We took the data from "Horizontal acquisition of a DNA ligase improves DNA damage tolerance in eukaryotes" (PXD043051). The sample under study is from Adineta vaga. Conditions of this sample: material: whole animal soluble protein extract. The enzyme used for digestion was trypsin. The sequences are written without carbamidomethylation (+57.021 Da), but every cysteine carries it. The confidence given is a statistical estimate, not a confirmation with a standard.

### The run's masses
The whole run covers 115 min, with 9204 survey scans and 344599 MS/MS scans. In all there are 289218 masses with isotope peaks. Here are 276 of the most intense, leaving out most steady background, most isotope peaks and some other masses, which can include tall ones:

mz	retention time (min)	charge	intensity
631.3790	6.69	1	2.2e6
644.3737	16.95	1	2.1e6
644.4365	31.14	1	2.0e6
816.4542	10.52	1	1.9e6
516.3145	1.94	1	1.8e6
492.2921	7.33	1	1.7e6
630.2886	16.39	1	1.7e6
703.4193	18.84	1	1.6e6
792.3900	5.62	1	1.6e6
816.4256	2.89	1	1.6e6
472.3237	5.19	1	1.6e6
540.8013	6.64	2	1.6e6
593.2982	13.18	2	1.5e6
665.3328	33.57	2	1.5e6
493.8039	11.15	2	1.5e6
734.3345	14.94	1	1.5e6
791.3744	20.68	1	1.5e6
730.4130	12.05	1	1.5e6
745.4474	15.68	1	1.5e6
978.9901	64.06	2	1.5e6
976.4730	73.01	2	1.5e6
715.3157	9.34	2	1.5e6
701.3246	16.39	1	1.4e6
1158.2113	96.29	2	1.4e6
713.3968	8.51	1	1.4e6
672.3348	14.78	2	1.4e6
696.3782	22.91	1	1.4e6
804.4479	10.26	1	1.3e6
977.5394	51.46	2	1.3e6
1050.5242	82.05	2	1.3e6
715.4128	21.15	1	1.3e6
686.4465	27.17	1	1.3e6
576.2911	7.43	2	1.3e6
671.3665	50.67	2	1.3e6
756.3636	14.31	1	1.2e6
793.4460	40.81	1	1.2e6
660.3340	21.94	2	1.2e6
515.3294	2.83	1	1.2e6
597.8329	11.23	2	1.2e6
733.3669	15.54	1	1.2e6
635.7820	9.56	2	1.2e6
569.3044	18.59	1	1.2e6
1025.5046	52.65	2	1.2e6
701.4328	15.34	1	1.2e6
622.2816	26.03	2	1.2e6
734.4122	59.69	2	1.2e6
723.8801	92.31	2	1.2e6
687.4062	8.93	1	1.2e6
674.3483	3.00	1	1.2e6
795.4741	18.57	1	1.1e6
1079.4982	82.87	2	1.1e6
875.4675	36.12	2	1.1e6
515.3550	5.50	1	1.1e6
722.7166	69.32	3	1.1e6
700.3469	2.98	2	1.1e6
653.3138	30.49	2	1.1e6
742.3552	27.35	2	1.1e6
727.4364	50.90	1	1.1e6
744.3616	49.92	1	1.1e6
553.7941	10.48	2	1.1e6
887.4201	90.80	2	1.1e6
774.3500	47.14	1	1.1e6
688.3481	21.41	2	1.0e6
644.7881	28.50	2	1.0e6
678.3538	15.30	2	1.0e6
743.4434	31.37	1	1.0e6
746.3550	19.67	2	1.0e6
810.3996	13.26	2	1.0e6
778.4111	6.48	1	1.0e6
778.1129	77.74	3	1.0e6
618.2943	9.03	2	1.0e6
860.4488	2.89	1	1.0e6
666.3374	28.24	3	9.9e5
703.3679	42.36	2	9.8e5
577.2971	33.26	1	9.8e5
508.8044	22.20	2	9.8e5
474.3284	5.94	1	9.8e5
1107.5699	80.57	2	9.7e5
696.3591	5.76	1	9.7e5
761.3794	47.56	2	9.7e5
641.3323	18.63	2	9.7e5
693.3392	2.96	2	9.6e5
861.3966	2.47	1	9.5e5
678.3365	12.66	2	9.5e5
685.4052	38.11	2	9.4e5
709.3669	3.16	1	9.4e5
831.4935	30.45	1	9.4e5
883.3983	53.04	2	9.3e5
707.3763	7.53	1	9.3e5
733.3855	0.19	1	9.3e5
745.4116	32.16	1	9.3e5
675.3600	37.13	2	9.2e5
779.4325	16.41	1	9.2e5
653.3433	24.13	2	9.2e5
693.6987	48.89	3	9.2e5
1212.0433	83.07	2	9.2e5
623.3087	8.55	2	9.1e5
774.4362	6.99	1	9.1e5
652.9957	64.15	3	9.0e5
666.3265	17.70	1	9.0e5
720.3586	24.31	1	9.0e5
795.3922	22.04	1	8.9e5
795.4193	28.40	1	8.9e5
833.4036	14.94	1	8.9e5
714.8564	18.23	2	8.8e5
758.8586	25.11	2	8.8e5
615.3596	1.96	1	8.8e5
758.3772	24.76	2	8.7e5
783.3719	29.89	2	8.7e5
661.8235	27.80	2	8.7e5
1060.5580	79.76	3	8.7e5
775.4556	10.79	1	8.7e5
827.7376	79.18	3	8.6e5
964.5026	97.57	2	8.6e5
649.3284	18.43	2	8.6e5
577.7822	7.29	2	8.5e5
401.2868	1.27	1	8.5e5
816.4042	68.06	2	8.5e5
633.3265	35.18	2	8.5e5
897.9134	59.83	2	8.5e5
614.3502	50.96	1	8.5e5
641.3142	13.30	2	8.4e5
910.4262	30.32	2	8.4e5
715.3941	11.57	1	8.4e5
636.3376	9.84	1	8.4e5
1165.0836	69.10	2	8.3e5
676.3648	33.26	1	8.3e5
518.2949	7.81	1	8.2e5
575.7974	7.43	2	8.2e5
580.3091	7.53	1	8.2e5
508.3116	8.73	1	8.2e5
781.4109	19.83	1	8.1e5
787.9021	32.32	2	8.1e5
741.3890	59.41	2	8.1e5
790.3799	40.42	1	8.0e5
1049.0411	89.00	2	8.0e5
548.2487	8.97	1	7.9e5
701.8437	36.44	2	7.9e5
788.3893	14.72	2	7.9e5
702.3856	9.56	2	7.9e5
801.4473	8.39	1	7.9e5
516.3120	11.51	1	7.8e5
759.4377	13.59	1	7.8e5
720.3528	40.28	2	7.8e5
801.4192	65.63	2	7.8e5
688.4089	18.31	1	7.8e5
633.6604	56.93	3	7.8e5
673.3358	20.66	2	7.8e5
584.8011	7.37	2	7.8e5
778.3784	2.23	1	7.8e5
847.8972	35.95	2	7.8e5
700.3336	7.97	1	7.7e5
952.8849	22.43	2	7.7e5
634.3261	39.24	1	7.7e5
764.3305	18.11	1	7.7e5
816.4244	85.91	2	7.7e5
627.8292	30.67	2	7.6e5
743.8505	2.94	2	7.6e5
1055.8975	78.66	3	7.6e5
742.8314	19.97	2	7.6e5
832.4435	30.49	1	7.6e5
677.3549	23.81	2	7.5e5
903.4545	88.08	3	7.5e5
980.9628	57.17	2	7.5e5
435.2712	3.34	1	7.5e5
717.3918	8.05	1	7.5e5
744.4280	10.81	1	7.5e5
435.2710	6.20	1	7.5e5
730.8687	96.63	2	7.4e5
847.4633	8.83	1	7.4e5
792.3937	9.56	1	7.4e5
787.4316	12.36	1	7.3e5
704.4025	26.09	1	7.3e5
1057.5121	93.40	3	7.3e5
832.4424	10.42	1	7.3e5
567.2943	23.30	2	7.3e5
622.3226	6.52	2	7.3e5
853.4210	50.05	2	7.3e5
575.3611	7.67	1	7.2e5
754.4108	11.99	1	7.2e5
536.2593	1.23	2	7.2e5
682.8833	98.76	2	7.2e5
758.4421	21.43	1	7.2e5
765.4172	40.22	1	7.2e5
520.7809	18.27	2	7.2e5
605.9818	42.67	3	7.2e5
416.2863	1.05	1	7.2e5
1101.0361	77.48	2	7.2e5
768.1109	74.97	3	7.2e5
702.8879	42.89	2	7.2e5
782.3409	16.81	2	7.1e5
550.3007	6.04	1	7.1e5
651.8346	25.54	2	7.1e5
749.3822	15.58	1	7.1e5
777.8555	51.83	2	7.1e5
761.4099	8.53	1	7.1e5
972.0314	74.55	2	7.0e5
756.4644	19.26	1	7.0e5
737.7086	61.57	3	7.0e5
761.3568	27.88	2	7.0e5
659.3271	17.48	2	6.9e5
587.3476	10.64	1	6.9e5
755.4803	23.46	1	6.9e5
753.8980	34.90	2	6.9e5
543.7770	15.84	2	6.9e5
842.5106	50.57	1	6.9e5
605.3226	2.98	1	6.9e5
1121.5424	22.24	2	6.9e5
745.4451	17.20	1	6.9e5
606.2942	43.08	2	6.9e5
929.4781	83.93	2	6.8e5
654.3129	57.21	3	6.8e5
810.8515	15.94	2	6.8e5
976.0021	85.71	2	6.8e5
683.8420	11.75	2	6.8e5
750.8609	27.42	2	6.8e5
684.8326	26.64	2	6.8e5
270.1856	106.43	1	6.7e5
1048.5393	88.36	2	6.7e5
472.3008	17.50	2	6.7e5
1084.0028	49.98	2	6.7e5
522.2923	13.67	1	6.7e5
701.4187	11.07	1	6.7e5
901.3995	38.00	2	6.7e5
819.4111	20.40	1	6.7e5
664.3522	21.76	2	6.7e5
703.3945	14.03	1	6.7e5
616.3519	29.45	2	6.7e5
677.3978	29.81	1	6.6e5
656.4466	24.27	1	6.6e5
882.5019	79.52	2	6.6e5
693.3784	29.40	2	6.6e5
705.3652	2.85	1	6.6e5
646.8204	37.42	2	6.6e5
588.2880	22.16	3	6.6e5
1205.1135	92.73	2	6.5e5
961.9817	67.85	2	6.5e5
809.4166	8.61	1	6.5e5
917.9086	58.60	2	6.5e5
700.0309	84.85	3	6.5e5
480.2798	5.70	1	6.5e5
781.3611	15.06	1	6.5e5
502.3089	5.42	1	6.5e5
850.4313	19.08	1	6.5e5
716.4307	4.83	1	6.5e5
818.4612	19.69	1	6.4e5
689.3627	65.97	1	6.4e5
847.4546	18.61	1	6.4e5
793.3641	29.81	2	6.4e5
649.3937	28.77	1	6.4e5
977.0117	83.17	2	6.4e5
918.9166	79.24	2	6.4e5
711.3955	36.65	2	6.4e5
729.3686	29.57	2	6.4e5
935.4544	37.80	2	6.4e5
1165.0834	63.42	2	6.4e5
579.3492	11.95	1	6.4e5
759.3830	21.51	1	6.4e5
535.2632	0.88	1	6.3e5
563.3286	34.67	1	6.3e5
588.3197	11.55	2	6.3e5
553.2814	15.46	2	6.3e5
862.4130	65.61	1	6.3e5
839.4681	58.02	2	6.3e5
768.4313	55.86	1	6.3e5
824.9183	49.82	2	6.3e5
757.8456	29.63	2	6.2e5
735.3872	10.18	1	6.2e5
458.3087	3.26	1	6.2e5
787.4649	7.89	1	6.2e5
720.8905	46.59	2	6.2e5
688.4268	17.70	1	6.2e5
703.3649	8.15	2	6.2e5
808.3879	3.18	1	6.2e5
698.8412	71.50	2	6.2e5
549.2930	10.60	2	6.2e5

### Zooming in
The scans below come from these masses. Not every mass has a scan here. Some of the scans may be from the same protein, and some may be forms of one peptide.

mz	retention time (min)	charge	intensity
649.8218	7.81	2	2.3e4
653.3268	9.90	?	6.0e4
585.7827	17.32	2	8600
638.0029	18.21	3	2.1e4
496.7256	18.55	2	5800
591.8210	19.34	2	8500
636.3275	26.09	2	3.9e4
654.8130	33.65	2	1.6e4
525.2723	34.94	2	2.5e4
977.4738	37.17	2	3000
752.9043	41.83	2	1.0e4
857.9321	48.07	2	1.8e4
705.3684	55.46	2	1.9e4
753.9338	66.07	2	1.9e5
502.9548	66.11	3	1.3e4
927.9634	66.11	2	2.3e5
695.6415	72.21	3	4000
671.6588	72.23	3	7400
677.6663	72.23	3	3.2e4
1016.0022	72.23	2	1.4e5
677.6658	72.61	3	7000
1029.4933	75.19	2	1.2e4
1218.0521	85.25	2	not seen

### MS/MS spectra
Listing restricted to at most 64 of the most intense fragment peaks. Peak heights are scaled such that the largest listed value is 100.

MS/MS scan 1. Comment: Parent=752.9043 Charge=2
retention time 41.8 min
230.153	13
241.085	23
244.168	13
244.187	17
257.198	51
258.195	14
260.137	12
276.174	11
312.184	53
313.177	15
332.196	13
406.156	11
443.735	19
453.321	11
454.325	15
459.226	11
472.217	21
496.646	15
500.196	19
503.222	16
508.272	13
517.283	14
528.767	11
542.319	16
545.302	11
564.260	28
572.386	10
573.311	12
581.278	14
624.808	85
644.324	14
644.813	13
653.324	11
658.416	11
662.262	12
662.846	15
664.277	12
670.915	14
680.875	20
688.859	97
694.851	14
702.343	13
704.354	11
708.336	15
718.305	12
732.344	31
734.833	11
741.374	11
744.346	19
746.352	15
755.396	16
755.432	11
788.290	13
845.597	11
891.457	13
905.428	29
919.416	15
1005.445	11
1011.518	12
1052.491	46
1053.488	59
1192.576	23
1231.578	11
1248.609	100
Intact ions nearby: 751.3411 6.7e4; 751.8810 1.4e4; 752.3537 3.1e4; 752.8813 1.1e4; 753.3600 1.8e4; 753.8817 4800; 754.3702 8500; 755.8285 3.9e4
Peak identities: y2 +PK = 244.168 | y4 +WS = 517.283 | y7 +DIC = 905.428 | y8 +F = 1052.491 | y10 +PV = 1248.609 | y10^2 = 624.808 | y11^2 +K = 688.859 | b2 +KK = 257.198 | b4 +PV = 453.321 | y10-NH3 = 1231.578 | internal PVFD = 459.226 | internal PVFDIC = 732.344 | y8+i = 1053.488
Peptide call: KKPVFDICWSPK [0.99]
Source protein: Dynein axonemal intermediate chain 4 (EDS130_LOCUS29155, A0A815BSE0, Adineta ricciae)

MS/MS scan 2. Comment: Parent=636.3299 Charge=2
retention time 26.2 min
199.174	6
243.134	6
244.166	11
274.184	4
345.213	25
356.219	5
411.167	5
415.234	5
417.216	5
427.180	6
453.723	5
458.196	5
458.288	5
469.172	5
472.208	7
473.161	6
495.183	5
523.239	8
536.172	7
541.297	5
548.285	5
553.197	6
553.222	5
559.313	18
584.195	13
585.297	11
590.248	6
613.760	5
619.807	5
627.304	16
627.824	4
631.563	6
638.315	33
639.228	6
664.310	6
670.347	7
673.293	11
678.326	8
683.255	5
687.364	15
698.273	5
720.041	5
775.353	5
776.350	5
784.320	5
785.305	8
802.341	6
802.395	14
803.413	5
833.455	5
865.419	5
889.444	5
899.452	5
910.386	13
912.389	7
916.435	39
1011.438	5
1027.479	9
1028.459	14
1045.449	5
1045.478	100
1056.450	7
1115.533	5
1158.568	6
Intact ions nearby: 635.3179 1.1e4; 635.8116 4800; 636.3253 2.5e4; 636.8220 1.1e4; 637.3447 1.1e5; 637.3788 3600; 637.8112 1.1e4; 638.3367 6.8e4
Peak identities: y2 +PK = 244.166 | y3 +T = 345.213 | y5 +DV = 559.313 | y6 +Q = 687.364 | y7 +D = 802.395 | y8 +N = 916.435 | y9 +E = 1045.478 | y9^2 = 523.239 | y10 +I = 1158.568 | b3 +LIE = 356.219 | b5 +ND = 585.297 | y5-H2O = 541.297 | y6-NH3 = 670.347 | y9-H2O = 1027.479 | y9-NH3 = 1028.459 | p-NH3^2 = 627.824 | internal IE = 243.134 | internal IEND = 472.208 | internal NDQD = 473.161
Peptide call: LIENDQDVTPK [0.99]
Source protein: Dynein axonemal intermediate chain 4 (EDS130_LOCUS29155, A0A815BSE0, Adineta ricciae)

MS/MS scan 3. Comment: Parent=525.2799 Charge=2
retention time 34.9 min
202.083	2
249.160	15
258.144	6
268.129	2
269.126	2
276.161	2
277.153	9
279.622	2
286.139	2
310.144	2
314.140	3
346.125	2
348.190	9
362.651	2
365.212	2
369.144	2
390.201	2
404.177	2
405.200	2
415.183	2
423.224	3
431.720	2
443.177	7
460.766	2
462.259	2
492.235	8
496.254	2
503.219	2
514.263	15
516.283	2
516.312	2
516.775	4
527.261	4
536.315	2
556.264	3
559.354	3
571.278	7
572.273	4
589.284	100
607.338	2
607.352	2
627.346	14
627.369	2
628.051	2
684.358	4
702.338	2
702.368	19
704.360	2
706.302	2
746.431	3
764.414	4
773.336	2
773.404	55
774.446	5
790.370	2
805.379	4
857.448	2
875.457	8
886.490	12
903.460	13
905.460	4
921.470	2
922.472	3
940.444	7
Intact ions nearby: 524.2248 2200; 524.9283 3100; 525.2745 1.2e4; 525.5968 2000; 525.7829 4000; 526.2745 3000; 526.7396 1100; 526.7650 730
Peak identities: y3 +EEK = 405.200 | y4 +S = 492.235 | y5 +P = 589.284 | y6 +L = 702.368 | y7 +A = 773.404 | y8 +L = 886.490 | b2 +YL = 277.153 | b3 +A = 348.190 | b8 = 903.460 | y2-H2O = 258.144 | y5-H2O = 571.278 | y5-H2O^2 = 286.139 | y6-H2O = 684.358 | b6-H2O = 627.346 | a2 = 249.160 | a8 = 875.457 | p-H2O^2 = 516.283 | p-NH3^2 = 516.775 | internal SEE = 346.125 | internal PSEE = 443.177
Peptide call: YLALPSEEK [0.99]
Source protein: Myosin heavy chain (OXD698_LOCUS19100, A0A819C699, Adineta steineri)

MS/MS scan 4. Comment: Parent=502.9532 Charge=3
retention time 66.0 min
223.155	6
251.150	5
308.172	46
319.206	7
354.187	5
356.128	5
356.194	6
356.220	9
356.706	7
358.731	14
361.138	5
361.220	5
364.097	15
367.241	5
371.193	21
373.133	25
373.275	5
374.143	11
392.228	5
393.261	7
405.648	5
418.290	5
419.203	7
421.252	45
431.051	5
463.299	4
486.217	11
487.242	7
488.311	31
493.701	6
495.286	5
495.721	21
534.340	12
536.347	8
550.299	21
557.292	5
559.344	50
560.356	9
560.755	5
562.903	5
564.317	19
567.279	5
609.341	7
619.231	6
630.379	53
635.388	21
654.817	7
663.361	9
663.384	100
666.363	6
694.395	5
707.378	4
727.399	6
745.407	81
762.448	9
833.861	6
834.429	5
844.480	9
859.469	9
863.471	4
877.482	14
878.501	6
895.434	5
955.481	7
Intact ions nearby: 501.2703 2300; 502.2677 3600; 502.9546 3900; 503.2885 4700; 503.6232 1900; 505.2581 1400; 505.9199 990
Peak identities: y3 +LIK = 373.275 | y4 +D = 488.311 | y5 +A = 559.344 | y6 +A = 630.379 | y7 +D = 745.407 | b3 +VAH = 308.172 | b4 +L = 421.252 | b5 +L = 534.340 | b7 +DI = 762.448 | b8 +D = 877.482 | y7-H2O = 727.399 | b8-H2O = 859.469 | a4 = 393.261 | internal HL-CO = 223.155 | internal HL = 251.150 | internal IDAA = 371.193 | internal DAAD = 373.133
Peptide call: VAHLLDIDAADLIK [0.99]
Source protein: Myosin heavy chain (OXD698_LOCUS19100, A0A819C699, Adineta steineri)

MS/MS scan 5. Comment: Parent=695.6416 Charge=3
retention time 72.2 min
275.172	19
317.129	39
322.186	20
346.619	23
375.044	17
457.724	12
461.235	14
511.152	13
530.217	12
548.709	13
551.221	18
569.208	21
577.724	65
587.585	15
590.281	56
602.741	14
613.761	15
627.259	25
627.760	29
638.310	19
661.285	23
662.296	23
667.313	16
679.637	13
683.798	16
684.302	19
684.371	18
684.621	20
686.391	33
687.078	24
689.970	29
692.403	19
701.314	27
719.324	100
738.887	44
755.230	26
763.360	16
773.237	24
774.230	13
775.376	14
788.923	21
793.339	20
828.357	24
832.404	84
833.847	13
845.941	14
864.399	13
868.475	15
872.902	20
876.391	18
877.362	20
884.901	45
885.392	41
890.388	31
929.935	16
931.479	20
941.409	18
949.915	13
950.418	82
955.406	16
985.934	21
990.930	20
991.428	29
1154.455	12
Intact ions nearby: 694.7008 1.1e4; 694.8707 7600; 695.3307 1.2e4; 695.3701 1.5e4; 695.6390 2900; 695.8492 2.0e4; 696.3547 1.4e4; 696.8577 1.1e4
Peak identities: y3 +AGK = 275.172 | y5 +EG = 461.235 | y6 +E = 590.281 | y7 +E = 719.324 | y8 +I = 832.404 | y9 +V = 931.479 | y15^2 = 828.357 | y16^2 +L = 884.901 | y17^2 +M = 950.418 | y18^2 +A = 985.934 | b3 +NAM = 317.129 | b10 = 1154.455 | b10^2 = 577.724 | b11^2 +V = 627.259 | b12^2 +I = 683.798 | b15^2 +EEE = 877.362 | b17^2 +GA = 941.409 | y7-H2O = 701.314 | y9-NH3^2 = 457.724 | y16-NH3^2 = 876.391 | b10-NH3^2 = 569.208 | p-NH3^3 = 689.970 | b11^2+i = 627.760 | b12^2+i = 684.302
Peptide call: NAMLAH[Oxidation]LYADVIEEEGAGK and a calcium ion in place of two protons (+37.947 Da), position not fixed by the fragments [0.90]
Source protein: Myosin heavy chain (OXD698_LOCUS19100, A0A819C699, Adineta steineri)

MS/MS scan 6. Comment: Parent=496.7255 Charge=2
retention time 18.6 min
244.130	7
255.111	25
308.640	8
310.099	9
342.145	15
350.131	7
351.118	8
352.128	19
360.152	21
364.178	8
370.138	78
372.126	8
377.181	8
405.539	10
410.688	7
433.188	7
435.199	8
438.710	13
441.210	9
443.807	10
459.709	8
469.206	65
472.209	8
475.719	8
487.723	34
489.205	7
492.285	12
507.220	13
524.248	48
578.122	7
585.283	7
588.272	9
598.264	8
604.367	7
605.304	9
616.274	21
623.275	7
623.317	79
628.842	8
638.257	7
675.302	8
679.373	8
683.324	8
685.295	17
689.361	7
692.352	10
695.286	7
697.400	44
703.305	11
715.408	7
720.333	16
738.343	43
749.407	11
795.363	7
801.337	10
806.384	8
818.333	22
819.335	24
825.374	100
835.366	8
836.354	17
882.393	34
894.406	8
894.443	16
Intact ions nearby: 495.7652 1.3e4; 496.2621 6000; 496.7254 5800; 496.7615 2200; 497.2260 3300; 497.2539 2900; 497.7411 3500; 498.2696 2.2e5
Peak identities: no assignments
Peptide call: none found

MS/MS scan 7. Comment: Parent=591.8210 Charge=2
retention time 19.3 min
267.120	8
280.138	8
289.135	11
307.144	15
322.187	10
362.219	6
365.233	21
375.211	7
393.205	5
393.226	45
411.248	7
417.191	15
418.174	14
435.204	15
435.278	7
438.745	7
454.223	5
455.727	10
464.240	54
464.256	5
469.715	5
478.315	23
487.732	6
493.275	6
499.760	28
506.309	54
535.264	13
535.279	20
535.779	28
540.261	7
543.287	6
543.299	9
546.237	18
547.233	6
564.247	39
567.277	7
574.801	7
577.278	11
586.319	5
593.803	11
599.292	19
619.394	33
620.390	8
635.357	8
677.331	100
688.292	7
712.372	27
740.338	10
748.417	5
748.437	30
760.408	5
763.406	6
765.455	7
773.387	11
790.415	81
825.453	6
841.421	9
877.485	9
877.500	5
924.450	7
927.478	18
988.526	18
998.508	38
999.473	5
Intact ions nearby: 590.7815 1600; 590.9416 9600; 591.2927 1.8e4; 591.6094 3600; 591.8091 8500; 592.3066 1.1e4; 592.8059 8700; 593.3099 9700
Peak identities: y2 +CK = 307.144 | y3 +Q = 435.204 | y4 +E = 564.247 | y5 +I = 677.331 | y6 +L = 790.415 | y7 +H = 927.478 | y7^2 = 464.240 | y8 +A = 998.508 | y8^2 = 499.760 | y9^2 +A = 535.279 | b4 = 393.226 | b5 +L = 506.309 | b6 +I = 619.394 | b7 +E = 748.437 | y2-H2O = 289.135 | y3-H2O = 417.191 | y3-NH3 = 418.174 | y4-H2O = 546.237 | y6-NH3 = 773.387 | y7-NH3^2 = 455.727 | b4-H2O = 375.211 | a4 = 365.233 | a5 = 478.315 | internal AHL = 322.187 | internal HLIE = 493.275
Peptide call: LAAHLIEQCK [0.99]
Source protein: Nucleolar 27S pre-rRNA processing Urb2/Npa2 C-terminal domain-containing protein (VCS650_LOCUS8959, A0A813Z7E1, Adineta steineri)

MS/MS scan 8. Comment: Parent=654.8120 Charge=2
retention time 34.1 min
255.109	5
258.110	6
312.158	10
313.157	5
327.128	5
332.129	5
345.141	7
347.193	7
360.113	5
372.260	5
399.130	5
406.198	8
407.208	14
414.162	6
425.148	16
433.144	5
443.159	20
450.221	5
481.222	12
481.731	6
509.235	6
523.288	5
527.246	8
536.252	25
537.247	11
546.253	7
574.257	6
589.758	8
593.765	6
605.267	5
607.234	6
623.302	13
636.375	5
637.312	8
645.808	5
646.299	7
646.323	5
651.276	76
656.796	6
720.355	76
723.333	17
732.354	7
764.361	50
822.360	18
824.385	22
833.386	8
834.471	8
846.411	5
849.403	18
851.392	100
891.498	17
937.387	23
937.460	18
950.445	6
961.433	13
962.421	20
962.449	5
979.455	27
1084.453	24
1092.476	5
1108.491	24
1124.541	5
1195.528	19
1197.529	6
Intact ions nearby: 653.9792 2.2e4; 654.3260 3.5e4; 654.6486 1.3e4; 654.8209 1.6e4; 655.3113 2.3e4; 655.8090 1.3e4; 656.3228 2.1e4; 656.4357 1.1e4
Peak identities: y3 +TMR = 407.208 | y4 +E = 536.252 | y5 +D = 651.276 | y6 +I = 764.361 | y7 +S = 851.392 | y8 +Q = 979.455 | y9 +E = 1108.491 | y10 +S = 1195.528 | y7-H2O = 833.386 | y8-H2O = 961.433 | y8-NH3 = 962.421 | y8-H2O^2 = 481.222 | y10-NH3^2 = 589.758 | b3-H2O = 312.158 | b5-H2O = 527.246 | p-H2O^2 = 645.808 | p-NH3^2 = 646.299 | internal EQ = 258.110 | internal SEQ-H2O = 327.128 | internal SEQ = 345.141
Peptide call: LSEQSIDETMR [0.99]
Source protein: Dynein axonemal intermediate chain 4 (EDS130_LOCUS29155, A0A815BSE0, Adineta ricciae)

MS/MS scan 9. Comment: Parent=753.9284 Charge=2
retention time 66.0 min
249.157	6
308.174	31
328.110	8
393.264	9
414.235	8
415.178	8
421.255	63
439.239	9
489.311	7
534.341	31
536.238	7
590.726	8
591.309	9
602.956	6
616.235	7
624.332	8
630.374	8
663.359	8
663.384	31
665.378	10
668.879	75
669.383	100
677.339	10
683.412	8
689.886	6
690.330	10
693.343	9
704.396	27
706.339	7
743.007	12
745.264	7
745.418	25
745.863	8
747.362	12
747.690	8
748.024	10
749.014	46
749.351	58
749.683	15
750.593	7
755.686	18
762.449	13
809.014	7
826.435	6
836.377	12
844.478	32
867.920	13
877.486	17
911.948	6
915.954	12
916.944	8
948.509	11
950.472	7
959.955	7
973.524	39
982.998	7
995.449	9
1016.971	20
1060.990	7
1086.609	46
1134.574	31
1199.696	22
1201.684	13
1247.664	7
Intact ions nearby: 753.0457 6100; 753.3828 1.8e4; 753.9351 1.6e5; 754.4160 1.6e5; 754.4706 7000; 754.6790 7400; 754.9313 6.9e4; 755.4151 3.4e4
Same neutral mass as scan 4, at another charge and at about the same time. Shared peaks include that scan's b3, b4, b5, b7, b8, y6 and y7.
Peak identities: y6 = 630.374 | y7 +D = 745.418 | y9 +DI = 973.524 | y10 +L = 1086.609 | y11 +L = 1199.696 | y12^2 +H = 668.879 | y13^2 +A = 704.396 | b3 +VAH = 308.174 | b4 +L = 421.255 | b5 +L = 534.341 | b7 +DI = 762.449 | b8 +D = 877.486 | b8^2 = 439.239 | b9 +A = 948.509 | b11 +AD = 1134.574 | b12 +L = 1247.664 | b12^2 = 624.332 | a4 = 393.264 | y12^2+i = 669.383
Peptide call: VAHLLDIDAADLIK [0.99]
Source protein: Myosin heavy chain (OXD698_LOCUS19100, A0A819C699, Adineta steineri)

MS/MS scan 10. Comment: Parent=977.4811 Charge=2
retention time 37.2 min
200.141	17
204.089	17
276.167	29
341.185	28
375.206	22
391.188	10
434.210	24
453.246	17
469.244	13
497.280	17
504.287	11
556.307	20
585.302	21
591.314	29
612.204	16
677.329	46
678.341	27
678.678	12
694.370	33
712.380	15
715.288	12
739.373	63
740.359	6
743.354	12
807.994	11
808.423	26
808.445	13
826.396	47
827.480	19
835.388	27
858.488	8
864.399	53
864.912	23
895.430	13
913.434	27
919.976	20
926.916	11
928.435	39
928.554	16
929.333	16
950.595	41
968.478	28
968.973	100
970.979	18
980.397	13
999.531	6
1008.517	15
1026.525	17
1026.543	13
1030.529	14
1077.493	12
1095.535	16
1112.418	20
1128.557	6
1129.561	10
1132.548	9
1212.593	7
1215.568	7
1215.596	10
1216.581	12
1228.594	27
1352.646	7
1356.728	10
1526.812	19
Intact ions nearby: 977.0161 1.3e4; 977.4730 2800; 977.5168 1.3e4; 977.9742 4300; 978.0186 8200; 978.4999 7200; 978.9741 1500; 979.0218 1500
Peak identities: y2 +TR = 276.167 | y3 +D = 391.188 | y4 +L = 504.287 | y5 +S = 591.314 | y6 +S = 678.341 | y8 +SY = 928.435 | y10 +SI = 1128.557 | y11 +S = 1215.596 | y12 +H = 1352.646 | y16^2 = 864.399 | b7 = 739.373 | b8 +S = 826.396 | b9 +S = 913.434 | b10 +I = 1026.525 | b5-H2O = 497.280 | b9-H2O = 895.430 | b10-H2O = 1008.517 | b11-H2O = 1095.535 | p-H2O^2 = 968.478 | p-NH3^2 = 968.973
Peptide call: LINSSSHSSISYSSLDTR [0.99]
Source protein: Nucleolar 27S pre-rRNA processing Urb2/Npa2 C-terminal domain-containing protein (VCS650_LOCUS8959, A0A813Z7E1, Adineta steineri)

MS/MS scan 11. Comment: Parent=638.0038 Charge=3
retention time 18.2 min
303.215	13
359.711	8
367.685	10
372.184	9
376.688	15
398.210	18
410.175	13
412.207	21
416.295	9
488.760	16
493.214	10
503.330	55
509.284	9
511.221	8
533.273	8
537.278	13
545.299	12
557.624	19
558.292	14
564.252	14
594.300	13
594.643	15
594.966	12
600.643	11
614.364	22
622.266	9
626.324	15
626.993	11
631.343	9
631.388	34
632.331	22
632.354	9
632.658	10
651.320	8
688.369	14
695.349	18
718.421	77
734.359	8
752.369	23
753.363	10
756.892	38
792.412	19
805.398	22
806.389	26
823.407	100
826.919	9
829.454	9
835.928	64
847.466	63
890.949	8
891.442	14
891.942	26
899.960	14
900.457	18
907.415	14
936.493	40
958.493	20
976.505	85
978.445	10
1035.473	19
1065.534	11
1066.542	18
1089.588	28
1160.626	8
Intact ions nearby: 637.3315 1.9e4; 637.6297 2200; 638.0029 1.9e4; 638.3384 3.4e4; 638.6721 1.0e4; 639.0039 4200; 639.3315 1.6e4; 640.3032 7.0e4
Peak identities: no assignments
Peptide call: not identified

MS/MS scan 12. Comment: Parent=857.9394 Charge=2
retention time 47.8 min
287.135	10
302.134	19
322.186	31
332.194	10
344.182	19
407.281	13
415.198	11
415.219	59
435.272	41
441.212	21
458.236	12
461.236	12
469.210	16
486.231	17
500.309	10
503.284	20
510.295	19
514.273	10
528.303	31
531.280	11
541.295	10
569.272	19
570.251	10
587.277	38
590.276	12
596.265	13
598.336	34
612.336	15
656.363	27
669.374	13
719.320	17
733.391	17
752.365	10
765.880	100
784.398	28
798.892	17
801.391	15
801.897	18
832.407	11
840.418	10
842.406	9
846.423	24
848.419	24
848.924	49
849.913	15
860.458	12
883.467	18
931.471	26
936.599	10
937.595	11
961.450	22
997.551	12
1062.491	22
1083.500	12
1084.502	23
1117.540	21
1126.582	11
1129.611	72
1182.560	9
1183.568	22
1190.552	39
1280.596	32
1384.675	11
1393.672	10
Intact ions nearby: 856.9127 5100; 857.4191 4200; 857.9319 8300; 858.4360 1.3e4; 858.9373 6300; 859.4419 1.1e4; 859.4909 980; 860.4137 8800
Relative to scan 5, the neutral mass is about 370.04 Da lighter. Recurring here: scan 5's y5, y6, y7, y8 and y9. Moved by the same mass: that scan's b10 to 784.398 (b7 here).
Peak identities: y4 = 332.194 | y5 +E = 461.236 | y6 +E = 590.276 | y7 +E = 719.320 | y8 +I = 832.407 | y9 +V = 931.471 | y11 +AD = 1117.540 | y12 +Y = 1280.596 | y13 +L = 1393.672 | y14^2 +H = 765.880 | y15^2 +A = 801.391 | b3 +LAH = 322.186 | b4 +L = 435.272 | b5 +Y = 598.336 | b6 +A = 669.374 | b7 +D = 784.398 | b8 +V = 883.467 | p-H2O^2 = 848.924 | y15^2+i = 801.897
Peptide call: LAHLYADVIEEEGAGK [0.99]
Source protein: Myosin heavy chain (OXD698_LOCUS19100, A0A819C699, Adineta steineri)

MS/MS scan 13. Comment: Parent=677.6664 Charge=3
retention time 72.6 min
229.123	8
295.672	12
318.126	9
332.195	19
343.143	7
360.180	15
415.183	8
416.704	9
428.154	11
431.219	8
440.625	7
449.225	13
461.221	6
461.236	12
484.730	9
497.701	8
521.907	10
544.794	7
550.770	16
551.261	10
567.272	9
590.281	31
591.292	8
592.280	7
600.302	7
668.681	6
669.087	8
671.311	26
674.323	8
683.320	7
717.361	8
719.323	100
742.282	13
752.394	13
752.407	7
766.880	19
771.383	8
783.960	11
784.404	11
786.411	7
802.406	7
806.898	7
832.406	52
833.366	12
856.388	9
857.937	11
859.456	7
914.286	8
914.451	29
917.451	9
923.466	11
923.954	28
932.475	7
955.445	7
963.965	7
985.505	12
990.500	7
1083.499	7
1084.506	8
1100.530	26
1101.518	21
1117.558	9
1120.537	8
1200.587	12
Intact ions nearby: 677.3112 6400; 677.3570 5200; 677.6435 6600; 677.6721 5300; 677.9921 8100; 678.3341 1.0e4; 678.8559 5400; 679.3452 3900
Against scan 12, the neutral mass is about 316.11 Da heavier. The peaks in common include that scan's y4, y5, y6, y7, y8 and y11. Shifted by that mass: scan 12's b5 to 914.451 (b8 here), b6 to 985.505 (b9 here), b7 to 1100.530 (b10 here).
Peak identities: y4 = 332.195 | y5 +E = 461.236 | y6 +E = 590.281 | y7 +E = 719.323 | y8 +I = 832.406 | y8^2 = 416.704 | y11 +ADV = 1117.558 | y16^2 = 857.937 | y17^2 +M = 923.466 | b8 = 914.451 | b9 +A = 985.505 | b10 +D = 1100.530 | b10^2 = 550.770 | b11^2 +V = 600.302 | b8-NH3^2 = 449.225 | b9-NH3^2 = 484.730 | b10-NH3 = 1083.499 | b11-H2O^2 = 591.292 | b10-NH3+i = 1084.506
Peptide call: NAMLAHLYADVIEEEGAGK [0.99]
Source protein: Myosin heavy chain (OXD698_LOCUS19100, A0A819C699, Adineta steineri)

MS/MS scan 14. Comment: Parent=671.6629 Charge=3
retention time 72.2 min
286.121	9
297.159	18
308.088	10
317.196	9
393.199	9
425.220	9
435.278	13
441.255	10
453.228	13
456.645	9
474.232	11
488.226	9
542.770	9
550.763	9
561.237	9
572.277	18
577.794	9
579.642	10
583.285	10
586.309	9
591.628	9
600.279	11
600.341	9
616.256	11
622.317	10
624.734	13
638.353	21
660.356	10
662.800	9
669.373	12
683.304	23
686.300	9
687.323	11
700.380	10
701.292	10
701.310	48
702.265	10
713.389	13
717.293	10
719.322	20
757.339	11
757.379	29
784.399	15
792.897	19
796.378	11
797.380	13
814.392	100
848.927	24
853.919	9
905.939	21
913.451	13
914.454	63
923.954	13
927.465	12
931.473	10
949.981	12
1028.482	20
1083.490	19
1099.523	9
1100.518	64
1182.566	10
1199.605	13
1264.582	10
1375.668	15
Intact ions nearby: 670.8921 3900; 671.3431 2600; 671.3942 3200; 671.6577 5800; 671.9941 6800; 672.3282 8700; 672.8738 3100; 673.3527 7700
Against scan 13, the neutral mass is about 18.01 Da lighter. Recurring here: scan 13's b8, b10 and b10^2. Moved by the same mass, divided by the ion's charge: scan 13's y6 to 572.277, y7 to 701.310, y8 to 814.392, y11 to 1099.523, y16^2 to 848.927.
Peak identities: y6 = 572.277 | y7 +E = 701.310 | y8 +I = 814.392 | y9 +V = 913.451 | y10 +D = 1028.482 | y11 +A = 1099.523 | y13 +LY = 1375.668 | y16^2 +LAH = 848.927 | y18^2 +AM = 949.981 | b8 = 914.454 | b10 +AD = 1100.518 | b10^2 = 550.763 | b11 +V = 1199.605 | y5-H2O = 425.220 | y7-H2O = 683.304 | y8-H2O = 796.378 | y8-NH3 = 797.380 | y17-NH3^2 = 905.939 | b10-NH3 = 1083.490 | b11-NH3 = 1182.566 | internal MLAH = 453.228
Peptide call: NAMLAHLYADVIEEE[Dehydrated]GAGK [0.50] or NAMLAHLYADVIEE[Dehydrated]EGAGK [0.25] or NAMLAHLYADVIE[Dehydrated]EEGAGK [0.05]
Source protein: Myosin heavy chain (OXD698_LOCUS19100, A0A819C699, Adineta steineri)

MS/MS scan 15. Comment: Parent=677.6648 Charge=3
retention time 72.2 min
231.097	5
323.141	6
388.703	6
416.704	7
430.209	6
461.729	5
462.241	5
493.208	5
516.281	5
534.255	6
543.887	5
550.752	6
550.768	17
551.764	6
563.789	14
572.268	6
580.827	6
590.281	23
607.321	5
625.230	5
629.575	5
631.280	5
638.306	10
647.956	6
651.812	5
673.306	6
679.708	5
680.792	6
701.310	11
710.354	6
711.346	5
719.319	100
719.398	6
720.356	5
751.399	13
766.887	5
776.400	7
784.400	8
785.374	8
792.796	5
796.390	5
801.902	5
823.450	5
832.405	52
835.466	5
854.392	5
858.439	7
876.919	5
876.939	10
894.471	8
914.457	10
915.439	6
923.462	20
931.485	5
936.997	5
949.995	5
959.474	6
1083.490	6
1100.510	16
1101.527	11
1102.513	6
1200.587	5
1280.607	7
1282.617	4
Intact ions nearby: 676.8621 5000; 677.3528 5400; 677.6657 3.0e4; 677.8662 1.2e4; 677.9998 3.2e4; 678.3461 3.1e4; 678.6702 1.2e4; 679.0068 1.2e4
Same precursor as scan 13 and at about the same time. Recurring here: scan 13's b8, b10, b10^2, y6, y7, y8, y8^2 and y17^2.
Peak identities: y6 = 590.281 | y7 +E = 719.319 | y8 +I = 832.405 | y8^2 = 416.704 | y9 +V = 931.485 | y12 +YAD = 1280.607 | y17^2 = 923.462 | b4 = 430.209 | b6 +AH = 638.306 | b7 +L = 751.399 | b8 +Y = 914.457 | b10 +AD = 1100.510 | b10^2 = 550.768 | y6-H2O = 572.268 | y7-H2O = 701.310 | y11-NH3^2 = 550.752 | b10-NH3 = 1083.490
Peptide call: NAMLAHLYADVIEEEGAGK [0.99]
Source protein: Myosin heavy chain (OXD698_LOCUS19100, A0A819C699, Adineta steineri)

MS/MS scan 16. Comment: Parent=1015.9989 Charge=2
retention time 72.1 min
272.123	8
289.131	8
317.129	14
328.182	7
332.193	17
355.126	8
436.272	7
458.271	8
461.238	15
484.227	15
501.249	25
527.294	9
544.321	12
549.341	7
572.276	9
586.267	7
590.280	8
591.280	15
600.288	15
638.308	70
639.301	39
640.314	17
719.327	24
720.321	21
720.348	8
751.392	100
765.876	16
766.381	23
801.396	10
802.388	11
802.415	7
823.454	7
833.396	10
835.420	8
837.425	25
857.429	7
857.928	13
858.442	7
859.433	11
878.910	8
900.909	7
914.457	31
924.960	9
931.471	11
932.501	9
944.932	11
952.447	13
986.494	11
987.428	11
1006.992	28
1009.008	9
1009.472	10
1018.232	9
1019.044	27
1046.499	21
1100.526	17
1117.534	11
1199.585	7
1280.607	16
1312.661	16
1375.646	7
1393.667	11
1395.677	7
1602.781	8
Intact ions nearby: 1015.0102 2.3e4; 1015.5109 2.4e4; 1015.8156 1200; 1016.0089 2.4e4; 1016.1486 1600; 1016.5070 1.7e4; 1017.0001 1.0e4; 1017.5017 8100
The same neutral mass as scan 13, in a different charge state and at about the same time. Shared peaks include scan 13's b10, b11^2, y4, y5, y6, y7, y11 and y16^2.
Peak identities: y4 = 332.193 | y5 +E = 461.238 | y6 +E = 590.280 | y7 +E = 719.327 | y9 +VI = 931.471 | y10 +D = 1046.499 | y11 +A = 1117.534 | y12 +Y = 1280.607 | y13 +L = 1393.667 | y14^2 +H = 765.876 | y15^2 +A = 801.396 | y16^2 +L = 857.928 | b3 +NAM = 317.129 | b5 +LA = 501.249 | b6 +H = 638.308 | b7 +L = 751.392 | b8 +Y = 914.457 | b10 +AD = 1100.526 | b11 +V = 1199.585 | b11^2 = 600.288 | b12 +I = 1312.661 | b16^2 = 878.910 | y6-H2O = 572.276 | b5-NH3 = 484.227 | a3 = 289.131 | p-H2O^2 = 1006.992 | y14^2+i = 766.381
Peptide call: NAMLAHLYADVIEEEGAGK [0.99]
Source protein: Myosin heavy chain (OXD698_LOCUS19100, A0A819C699, Adineta steineri)

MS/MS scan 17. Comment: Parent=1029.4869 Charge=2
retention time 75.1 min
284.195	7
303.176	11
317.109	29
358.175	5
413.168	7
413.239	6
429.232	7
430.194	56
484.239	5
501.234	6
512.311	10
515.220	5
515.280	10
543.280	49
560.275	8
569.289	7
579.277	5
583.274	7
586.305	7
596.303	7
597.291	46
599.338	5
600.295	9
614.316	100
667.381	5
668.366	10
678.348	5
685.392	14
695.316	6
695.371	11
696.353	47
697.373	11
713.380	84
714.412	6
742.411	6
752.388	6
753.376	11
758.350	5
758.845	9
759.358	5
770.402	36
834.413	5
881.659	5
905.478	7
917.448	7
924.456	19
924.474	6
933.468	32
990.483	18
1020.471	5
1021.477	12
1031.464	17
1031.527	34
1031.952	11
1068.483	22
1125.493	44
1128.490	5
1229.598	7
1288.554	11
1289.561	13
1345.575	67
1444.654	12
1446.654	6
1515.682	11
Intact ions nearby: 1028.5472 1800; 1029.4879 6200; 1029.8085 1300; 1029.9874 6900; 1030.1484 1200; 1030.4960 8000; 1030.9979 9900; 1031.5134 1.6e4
Peak identities: y2 +QR = 303.176 | y5 +YND = 695.316 | y8 +PFE = 1068.483 | y9 +G = 1125.493 | y10 +Y = 1288.554 | y11 +G = 1345.575 | y12 +V = 1444.654 | y13 +A = 1515.682 | y13^2 = 758.350 | b3 +NSD = 317.109 | b4 +L = 430.194 | b5 +L = 543.280 | b6 +A = 614.316 | b7 +V = 713.380 | b8 +G = 770.402 | b9 +Y = 933.468 | b10 +G = 990.483 | y4-NH3 = 515.220 | b4-NH3 = 413.168 | b6-H2O = 596.303 | b6-NH3 = 597.291 | b7-H2O = 695.371 | b7-NH3 = 696.353 | b8-H2O = 752.388 | b8-NH3 = 753.376 | a5 = 515.280 | a7 = 685.392 | a8 = 742.411 | a9 = 905.478 | p-H2O^2 = 1020.471 | internal LAV = 284.195 | internal DLLA = 413.239 | internal SDLL = 429.232 | y10+i = 1289.561
Peptide call: NSDLLAVGYGPFEYNDQR [0.99]
Source protein: Dynein axonemal intermediate chain 4 (EDS130_LOCUS29155, A0A815BSE0, Adineta ricciae)

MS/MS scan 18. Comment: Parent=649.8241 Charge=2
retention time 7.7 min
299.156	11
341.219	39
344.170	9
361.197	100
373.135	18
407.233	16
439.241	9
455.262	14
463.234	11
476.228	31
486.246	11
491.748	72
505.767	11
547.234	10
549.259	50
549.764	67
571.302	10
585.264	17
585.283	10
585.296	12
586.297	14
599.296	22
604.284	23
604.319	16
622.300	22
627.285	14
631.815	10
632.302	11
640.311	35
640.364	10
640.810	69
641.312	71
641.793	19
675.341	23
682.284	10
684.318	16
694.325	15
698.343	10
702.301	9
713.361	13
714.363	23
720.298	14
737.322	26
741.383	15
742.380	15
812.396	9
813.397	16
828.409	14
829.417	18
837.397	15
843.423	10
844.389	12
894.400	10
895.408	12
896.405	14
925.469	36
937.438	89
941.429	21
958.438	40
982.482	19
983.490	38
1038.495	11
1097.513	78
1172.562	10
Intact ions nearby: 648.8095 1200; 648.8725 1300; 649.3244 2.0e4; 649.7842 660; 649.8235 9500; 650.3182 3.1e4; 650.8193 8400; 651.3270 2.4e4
Peak identities: y3 +PPK = 341.219 | y4 +N = 455.262 | y5 +M = 586.297 | y6 +Q = 714.363 | b5 = 585.296 | b6 +Q = 713.361 | b7 +M = 844.389 | b8 +N = 958.438 | y9-NH3 = 1038.495 | b8-NH3 = 941.429 | p-NH3^2 = 641.312
Peptide call: KDNVQQMNPPK [0.90]
Source protein: Myosin heavy chain (OXD698_LOCUS19100, A0A819C699, Adineta steineri)

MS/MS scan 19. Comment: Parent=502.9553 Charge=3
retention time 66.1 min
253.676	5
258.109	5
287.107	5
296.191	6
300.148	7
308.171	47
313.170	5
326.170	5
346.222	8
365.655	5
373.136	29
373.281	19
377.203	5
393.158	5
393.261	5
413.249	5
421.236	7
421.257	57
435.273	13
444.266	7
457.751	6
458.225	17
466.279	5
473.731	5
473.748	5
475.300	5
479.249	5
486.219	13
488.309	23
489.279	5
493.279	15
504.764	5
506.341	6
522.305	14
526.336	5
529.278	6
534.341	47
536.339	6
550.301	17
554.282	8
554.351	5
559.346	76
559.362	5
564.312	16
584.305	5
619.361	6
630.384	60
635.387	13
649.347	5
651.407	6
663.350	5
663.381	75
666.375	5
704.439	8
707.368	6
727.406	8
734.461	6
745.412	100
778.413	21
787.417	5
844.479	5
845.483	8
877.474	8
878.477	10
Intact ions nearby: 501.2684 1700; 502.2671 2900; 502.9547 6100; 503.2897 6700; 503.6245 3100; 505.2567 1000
The same neutral mass as scan 9, in a different charge state and at about the same time. The peaks in common include scan 9's b3, b4, b5, b8, y6 and y7.
Peak identities: y3 +LIK = 373.281 | y4 +D = 488.309 | y5 +A = 559.346 | y6 +A = 630.384 | y7 +D = 745.412 | b3 +VAH = 308.171 | b4 +L = 421.257 | b5 +L = 534.341 | b8 +DID = 877.474 | y7-H2O = 727.406 | y8-NH3^2 = 421.236 | a4 = 393.261 | internal DAA = 258.109 | internal DAAD = 373.136 | internal AHLL = 435.273
Peptide call: VAHLLDIDAADLIK [0.99]
Source protein: Myosin heavy chain (OXD698_LOCUS19100, A0A819C699, Adineta steineri)

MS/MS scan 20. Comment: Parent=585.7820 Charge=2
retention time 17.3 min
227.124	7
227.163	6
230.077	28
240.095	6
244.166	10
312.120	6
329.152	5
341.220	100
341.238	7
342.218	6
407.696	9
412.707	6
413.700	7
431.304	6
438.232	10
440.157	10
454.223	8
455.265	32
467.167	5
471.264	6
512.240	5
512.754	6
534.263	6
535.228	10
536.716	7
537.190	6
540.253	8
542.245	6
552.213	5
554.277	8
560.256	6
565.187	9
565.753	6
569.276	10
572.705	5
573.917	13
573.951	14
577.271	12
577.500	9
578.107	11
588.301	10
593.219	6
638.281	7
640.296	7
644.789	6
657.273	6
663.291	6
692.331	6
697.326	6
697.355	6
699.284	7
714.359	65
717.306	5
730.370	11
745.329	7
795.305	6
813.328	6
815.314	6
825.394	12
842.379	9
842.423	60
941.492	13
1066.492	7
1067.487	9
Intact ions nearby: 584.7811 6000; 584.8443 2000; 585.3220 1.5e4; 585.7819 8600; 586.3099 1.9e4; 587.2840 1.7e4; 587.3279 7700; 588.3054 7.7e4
Relative to scan 18, the neutral mass is about 128.08 Da lighter. Recurring here: scan 18's y3, y4 and y6.
Peak identities: y2 +PK = 244.166 | y3 +P = 341.220 | y4 +N = 455.265 | y6 +QM = 714.359 | y7 +Q = 842.423 | y8 +V = 941.492 | b2 +DN = 230.077 | b3 +V = 329.152 | y4-NH3 = 438.232 | y5-NH3 = 569.276 | y6-NH3 = 697.326 | y7-NH3 = 825.394 | b3-NH3 = 312.120 | b6-NH3 = 699.284 | b7-NH3 = 813.328 | p-NH3^2 = 577.271
Peptide call: DNVQQMNPPK [0.99]
Source protein: Myosin heavy chain (OXD698_LOCUS19100, A0A819C699, Adineta steineri)

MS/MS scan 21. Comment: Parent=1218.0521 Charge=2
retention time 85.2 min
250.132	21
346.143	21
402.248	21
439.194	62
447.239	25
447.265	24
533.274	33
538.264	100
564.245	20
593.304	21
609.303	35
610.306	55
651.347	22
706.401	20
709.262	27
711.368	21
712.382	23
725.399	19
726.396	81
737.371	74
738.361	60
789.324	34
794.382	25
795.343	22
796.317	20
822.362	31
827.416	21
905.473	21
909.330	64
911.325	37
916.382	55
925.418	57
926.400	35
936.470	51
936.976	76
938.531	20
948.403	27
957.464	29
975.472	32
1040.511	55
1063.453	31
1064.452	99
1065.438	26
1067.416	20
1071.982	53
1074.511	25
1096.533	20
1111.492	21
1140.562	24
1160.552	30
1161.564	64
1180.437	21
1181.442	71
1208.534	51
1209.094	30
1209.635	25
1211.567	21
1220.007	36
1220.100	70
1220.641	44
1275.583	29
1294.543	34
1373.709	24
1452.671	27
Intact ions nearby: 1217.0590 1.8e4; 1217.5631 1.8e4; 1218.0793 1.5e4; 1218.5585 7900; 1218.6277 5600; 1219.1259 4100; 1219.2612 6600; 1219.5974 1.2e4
Peak identities: y9 = 1067.416 | y19^2 = 1071.982 | b3 +YQF = 439.194 | b4 +V = 538.264 | b5 +A = 609.303 | b6 +Q = 737.371 | b7 +G = 794.382 | b8 +M = 925.418 | p-H2O^2 = 1208.534 | b5+i = 610.306
Peptide call: YQFVAQGMLTIDGIDDSEEM[Oxidation]R selected as M+1 [0.45]
Source protein: Myosin heavy chain (OXD698_LOCUS19100, A0A819C699, Adineta steineri), if the peptide is right

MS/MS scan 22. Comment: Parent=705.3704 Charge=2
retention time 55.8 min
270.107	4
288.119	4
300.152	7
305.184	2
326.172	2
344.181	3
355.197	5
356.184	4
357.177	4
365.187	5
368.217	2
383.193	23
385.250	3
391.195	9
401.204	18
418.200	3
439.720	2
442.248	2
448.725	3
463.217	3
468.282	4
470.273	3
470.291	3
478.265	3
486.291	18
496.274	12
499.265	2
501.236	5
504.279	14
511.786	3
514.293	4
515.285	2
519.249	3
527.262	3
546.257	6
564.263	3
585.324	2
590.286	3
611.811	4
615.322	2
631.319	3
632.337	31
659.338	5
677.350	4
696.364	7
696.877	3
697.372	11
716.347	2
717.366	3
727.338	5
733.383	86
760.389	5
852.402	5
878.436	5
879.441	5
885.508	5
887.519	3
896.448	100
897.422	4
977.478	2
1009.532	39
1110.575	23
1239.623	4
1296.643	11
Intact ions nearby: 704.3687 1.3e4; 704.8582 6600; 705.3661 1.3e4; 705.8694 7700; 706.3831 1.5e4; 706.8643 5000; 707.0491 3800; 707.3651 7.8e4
Peak identities: y3 +TDR = 391.195 | y4 +L = 504.279 | y5 +Q = 632.337 | y6 +T = 733.383 | y7 +Y = 896.448 | y7^2 = 448.725 | y8 +L = 1009.532 | y9 +T = 1110.575 | y10 +E = 1239.623 | y11 +G = 1296.643 | b3 +LGE = 300.152 | b4 +T = 401.204 | b5 +L = 514.293 | b6 +Y = 677.350 | y7-H2O = 878.436 | y7-H2O^2 = 439.720 | b4-H2O = 383.193 | b5-H2O = 496.274 | b6-H2O = 659.338 | b7-H2O = 760.389 | a5 = 486.291 | p-H2O^2 = 696.364 | internal GET-H2O = 270.107 | internal GET = 288.119 | internal ETL-H2O = 326.172 | internal ETL = 344.181 | y7-H2O+i = 879.441
Peptide call: LGETLYTQLTDR [0.99]
Source protein: Nucleolar 27S pre-rRNA processing Urb2/Npa2 C-terminal domain-containing protein (VCS650_LOCUS8959, A0A813Z7E1, Adineta steineri)

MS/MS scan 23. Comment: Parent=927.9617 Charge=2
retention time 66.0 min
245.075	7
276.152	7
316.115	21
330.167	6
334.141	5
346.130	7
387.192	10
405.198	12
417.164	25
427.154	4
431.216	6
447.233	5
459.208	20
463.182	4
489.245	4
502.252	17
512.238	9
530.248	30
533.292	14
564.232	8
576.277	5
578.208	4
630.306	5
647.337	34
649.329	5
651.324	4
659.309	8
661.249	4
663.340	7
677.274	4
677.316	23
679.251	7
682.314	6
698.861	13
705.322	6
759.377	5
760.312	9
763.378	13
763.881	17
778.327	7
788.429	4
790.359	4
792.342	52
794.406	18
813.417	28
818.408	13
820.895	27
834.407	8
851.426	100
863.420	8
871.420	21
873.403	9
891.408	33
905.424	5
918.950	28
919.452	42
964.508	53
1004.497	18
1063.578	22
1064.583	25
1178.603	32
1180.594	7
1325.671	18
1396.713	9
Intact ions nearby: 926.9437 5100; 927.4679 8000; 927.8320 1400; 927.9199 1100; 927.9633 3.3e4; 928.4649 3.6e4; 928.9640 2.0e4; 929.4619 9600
Peak identities: y9 = 1063.578 | y10 +D = 1178.603 | y11 +F = 1325.671 | y11^2 = 663.340 | y12 +A = 1396.713 | y12^2 = 698.861 | y13^2 +E = 763.378 | y14^2 +D = 820.895 | y15^2 +T = 871.420 | b3 +LTD = 330.167 | b4 +E = 459.208 | b5 +A = 530.248 | b6 +F = 677.316 | b7 +D = 792.342 | b8 +I = 905.424 | y4-NH3 = 502.252 | b5-H2O = 512.238 | b6-H2O = 659.309 | a4 = 431.216 | p-H2O^2 = 918.950 | p-NH3^2 = 919.452 | internal DE = 245.075 | internal DEA = 316.115 | internal AFD = 334.141 | internal TDEA = 417.164 | internal DEAF = 463.182 | y13^2+i = 763.881 | y9+i = 1064.583
Peptide call: LTDEAFDILGFNQTE[Methyl]K [0.65]
Source protein: Myosin heavy chain (OXD698_LOCUS19100, A0A819C699, Adineta steineri), if the peptide is right

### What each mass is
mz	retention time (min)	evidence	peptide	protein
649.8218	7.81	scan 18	KDNVQQMNPPK	Myosin heavy chain (A0A819C699)
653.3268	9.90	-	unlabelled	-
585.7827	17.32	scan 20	DNVQQMNPPK	Myosin heavy chain (A0A819C699)
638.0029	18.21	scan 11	unlabelled	-
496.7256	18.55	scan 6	unlabelled	-
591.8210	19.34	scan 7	LAAHLIEQCK	Nucleolar 27S pre-rRNA processing Urb2/Npa2 C-terminal domain-containing protein (A0A813Z7E1)
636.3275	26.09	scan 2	LIENDQDVTPK	Dynein axonemal intermediate chain 4 (A0A815BSE0)
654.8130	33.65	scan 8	LSEQSIDETMR	Dynein axonemal intermediate chain 4 (A0A815BSE0)
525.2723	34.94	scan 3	YLALPSEEK	Myosin heavy chain (A0A819C699)
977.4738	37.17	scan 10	LINSSSHSSISYSSLDTR	Nucleolar 27S pre-rRNA processing Urb2/Npa2 C-terminal domain-containing protein (A0A813Z7E1)
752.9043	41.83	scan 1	KKPVFDICWSPK	Dynein axonemal intermediate chain 4 (A0A815BSE0)
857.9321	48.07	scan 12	LAHLYADVIEEEGAGK	Myosin heavy chain (A0A819C699)
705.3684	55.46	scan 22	LGETLYTQLTDR	Nucleolar 27S pre-rRNA processing Urb2/Npa2 C-terminal domain-containing protein (A0A813Z7E1)
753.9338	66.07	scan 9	VAHLLDIDAADLIK	Myosin heavy chain (A0A819C699)
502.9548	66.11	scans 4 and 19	VAHLLDIDAADLIK	Myosin heavy chain (A0A819C699)
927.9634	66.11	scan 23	LTDEAFDILGFNQTE[Methyl]K (uncertain)	Myosin heavy chain (A0A819C699), if the peptide is right
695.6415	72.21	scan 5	NAMLAH[Oxidation]LYADVIEEEGAGK plus a calcium ion in place of two protons (+37.947 Da), site not determined	Myosin heavy chain (A0A819C699)
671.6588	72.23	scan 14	NAMLAHLYADVIEEE[Dehydrated]GAGK (site uncertain)	Myosin heavy chain (A0A819C699)
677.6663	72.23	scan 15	NAMLAHLYADVIEEEGAGK	Myosin heavy chain (A0A819C699)
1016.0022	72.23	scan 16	NAMLAHLYADVIEEEGAGK	Myosin heavy chain (A0A819C699)
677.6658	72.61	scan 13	NAMLAHLYADVIEEEGAGK	Myosin heavy chain (A0A819C699)
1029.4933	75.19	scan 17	NSDLLAVGYGPFEYNDQR	Dynein axonemal intermediate chain 4 (A0A815BSE0)
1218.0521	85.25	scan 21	YQFVAQGMLTIDGIDDSEEM[Oxidation]R selected as M+1 (only a guess)	Myosin heavy chain (A0A819C699), if the peptide is right

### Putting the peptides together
- Scans 1, 2, 8 and 17: 4 peptides of Dynein axonemal intermediate chain 4 (EDS130_LOCUS29155, A0A815BSE0, Adineta ricciae). These scans cover residues 45-55, 285-295, 387-404 and 641-652 of its 764 residues.
- Scans 3, 4, 5, 9, 12, 13, 14, 15, 16, 18, 19 and 20: 6 peptides of Myosin heavy chain (OXD698_LOCUS19100, A0A819C699, Adineta steineri). These scans cover residues 18-26, 76-86, 386-399 and 616-634 of its 1958 residues. Scans 21 and 23 may belong here too.
- Scans 7, 10 and 22: 3 peptides of Nucleolar 27S pre-rRNA processing Urb2/Npa2 C-terminal domain-containing protein (VCS650_LOCUS8959, A0A813Z7E1, Adineta steineri). These scans cover residues 3-14, 821-838 and 1105-1114 of its 1193 residues.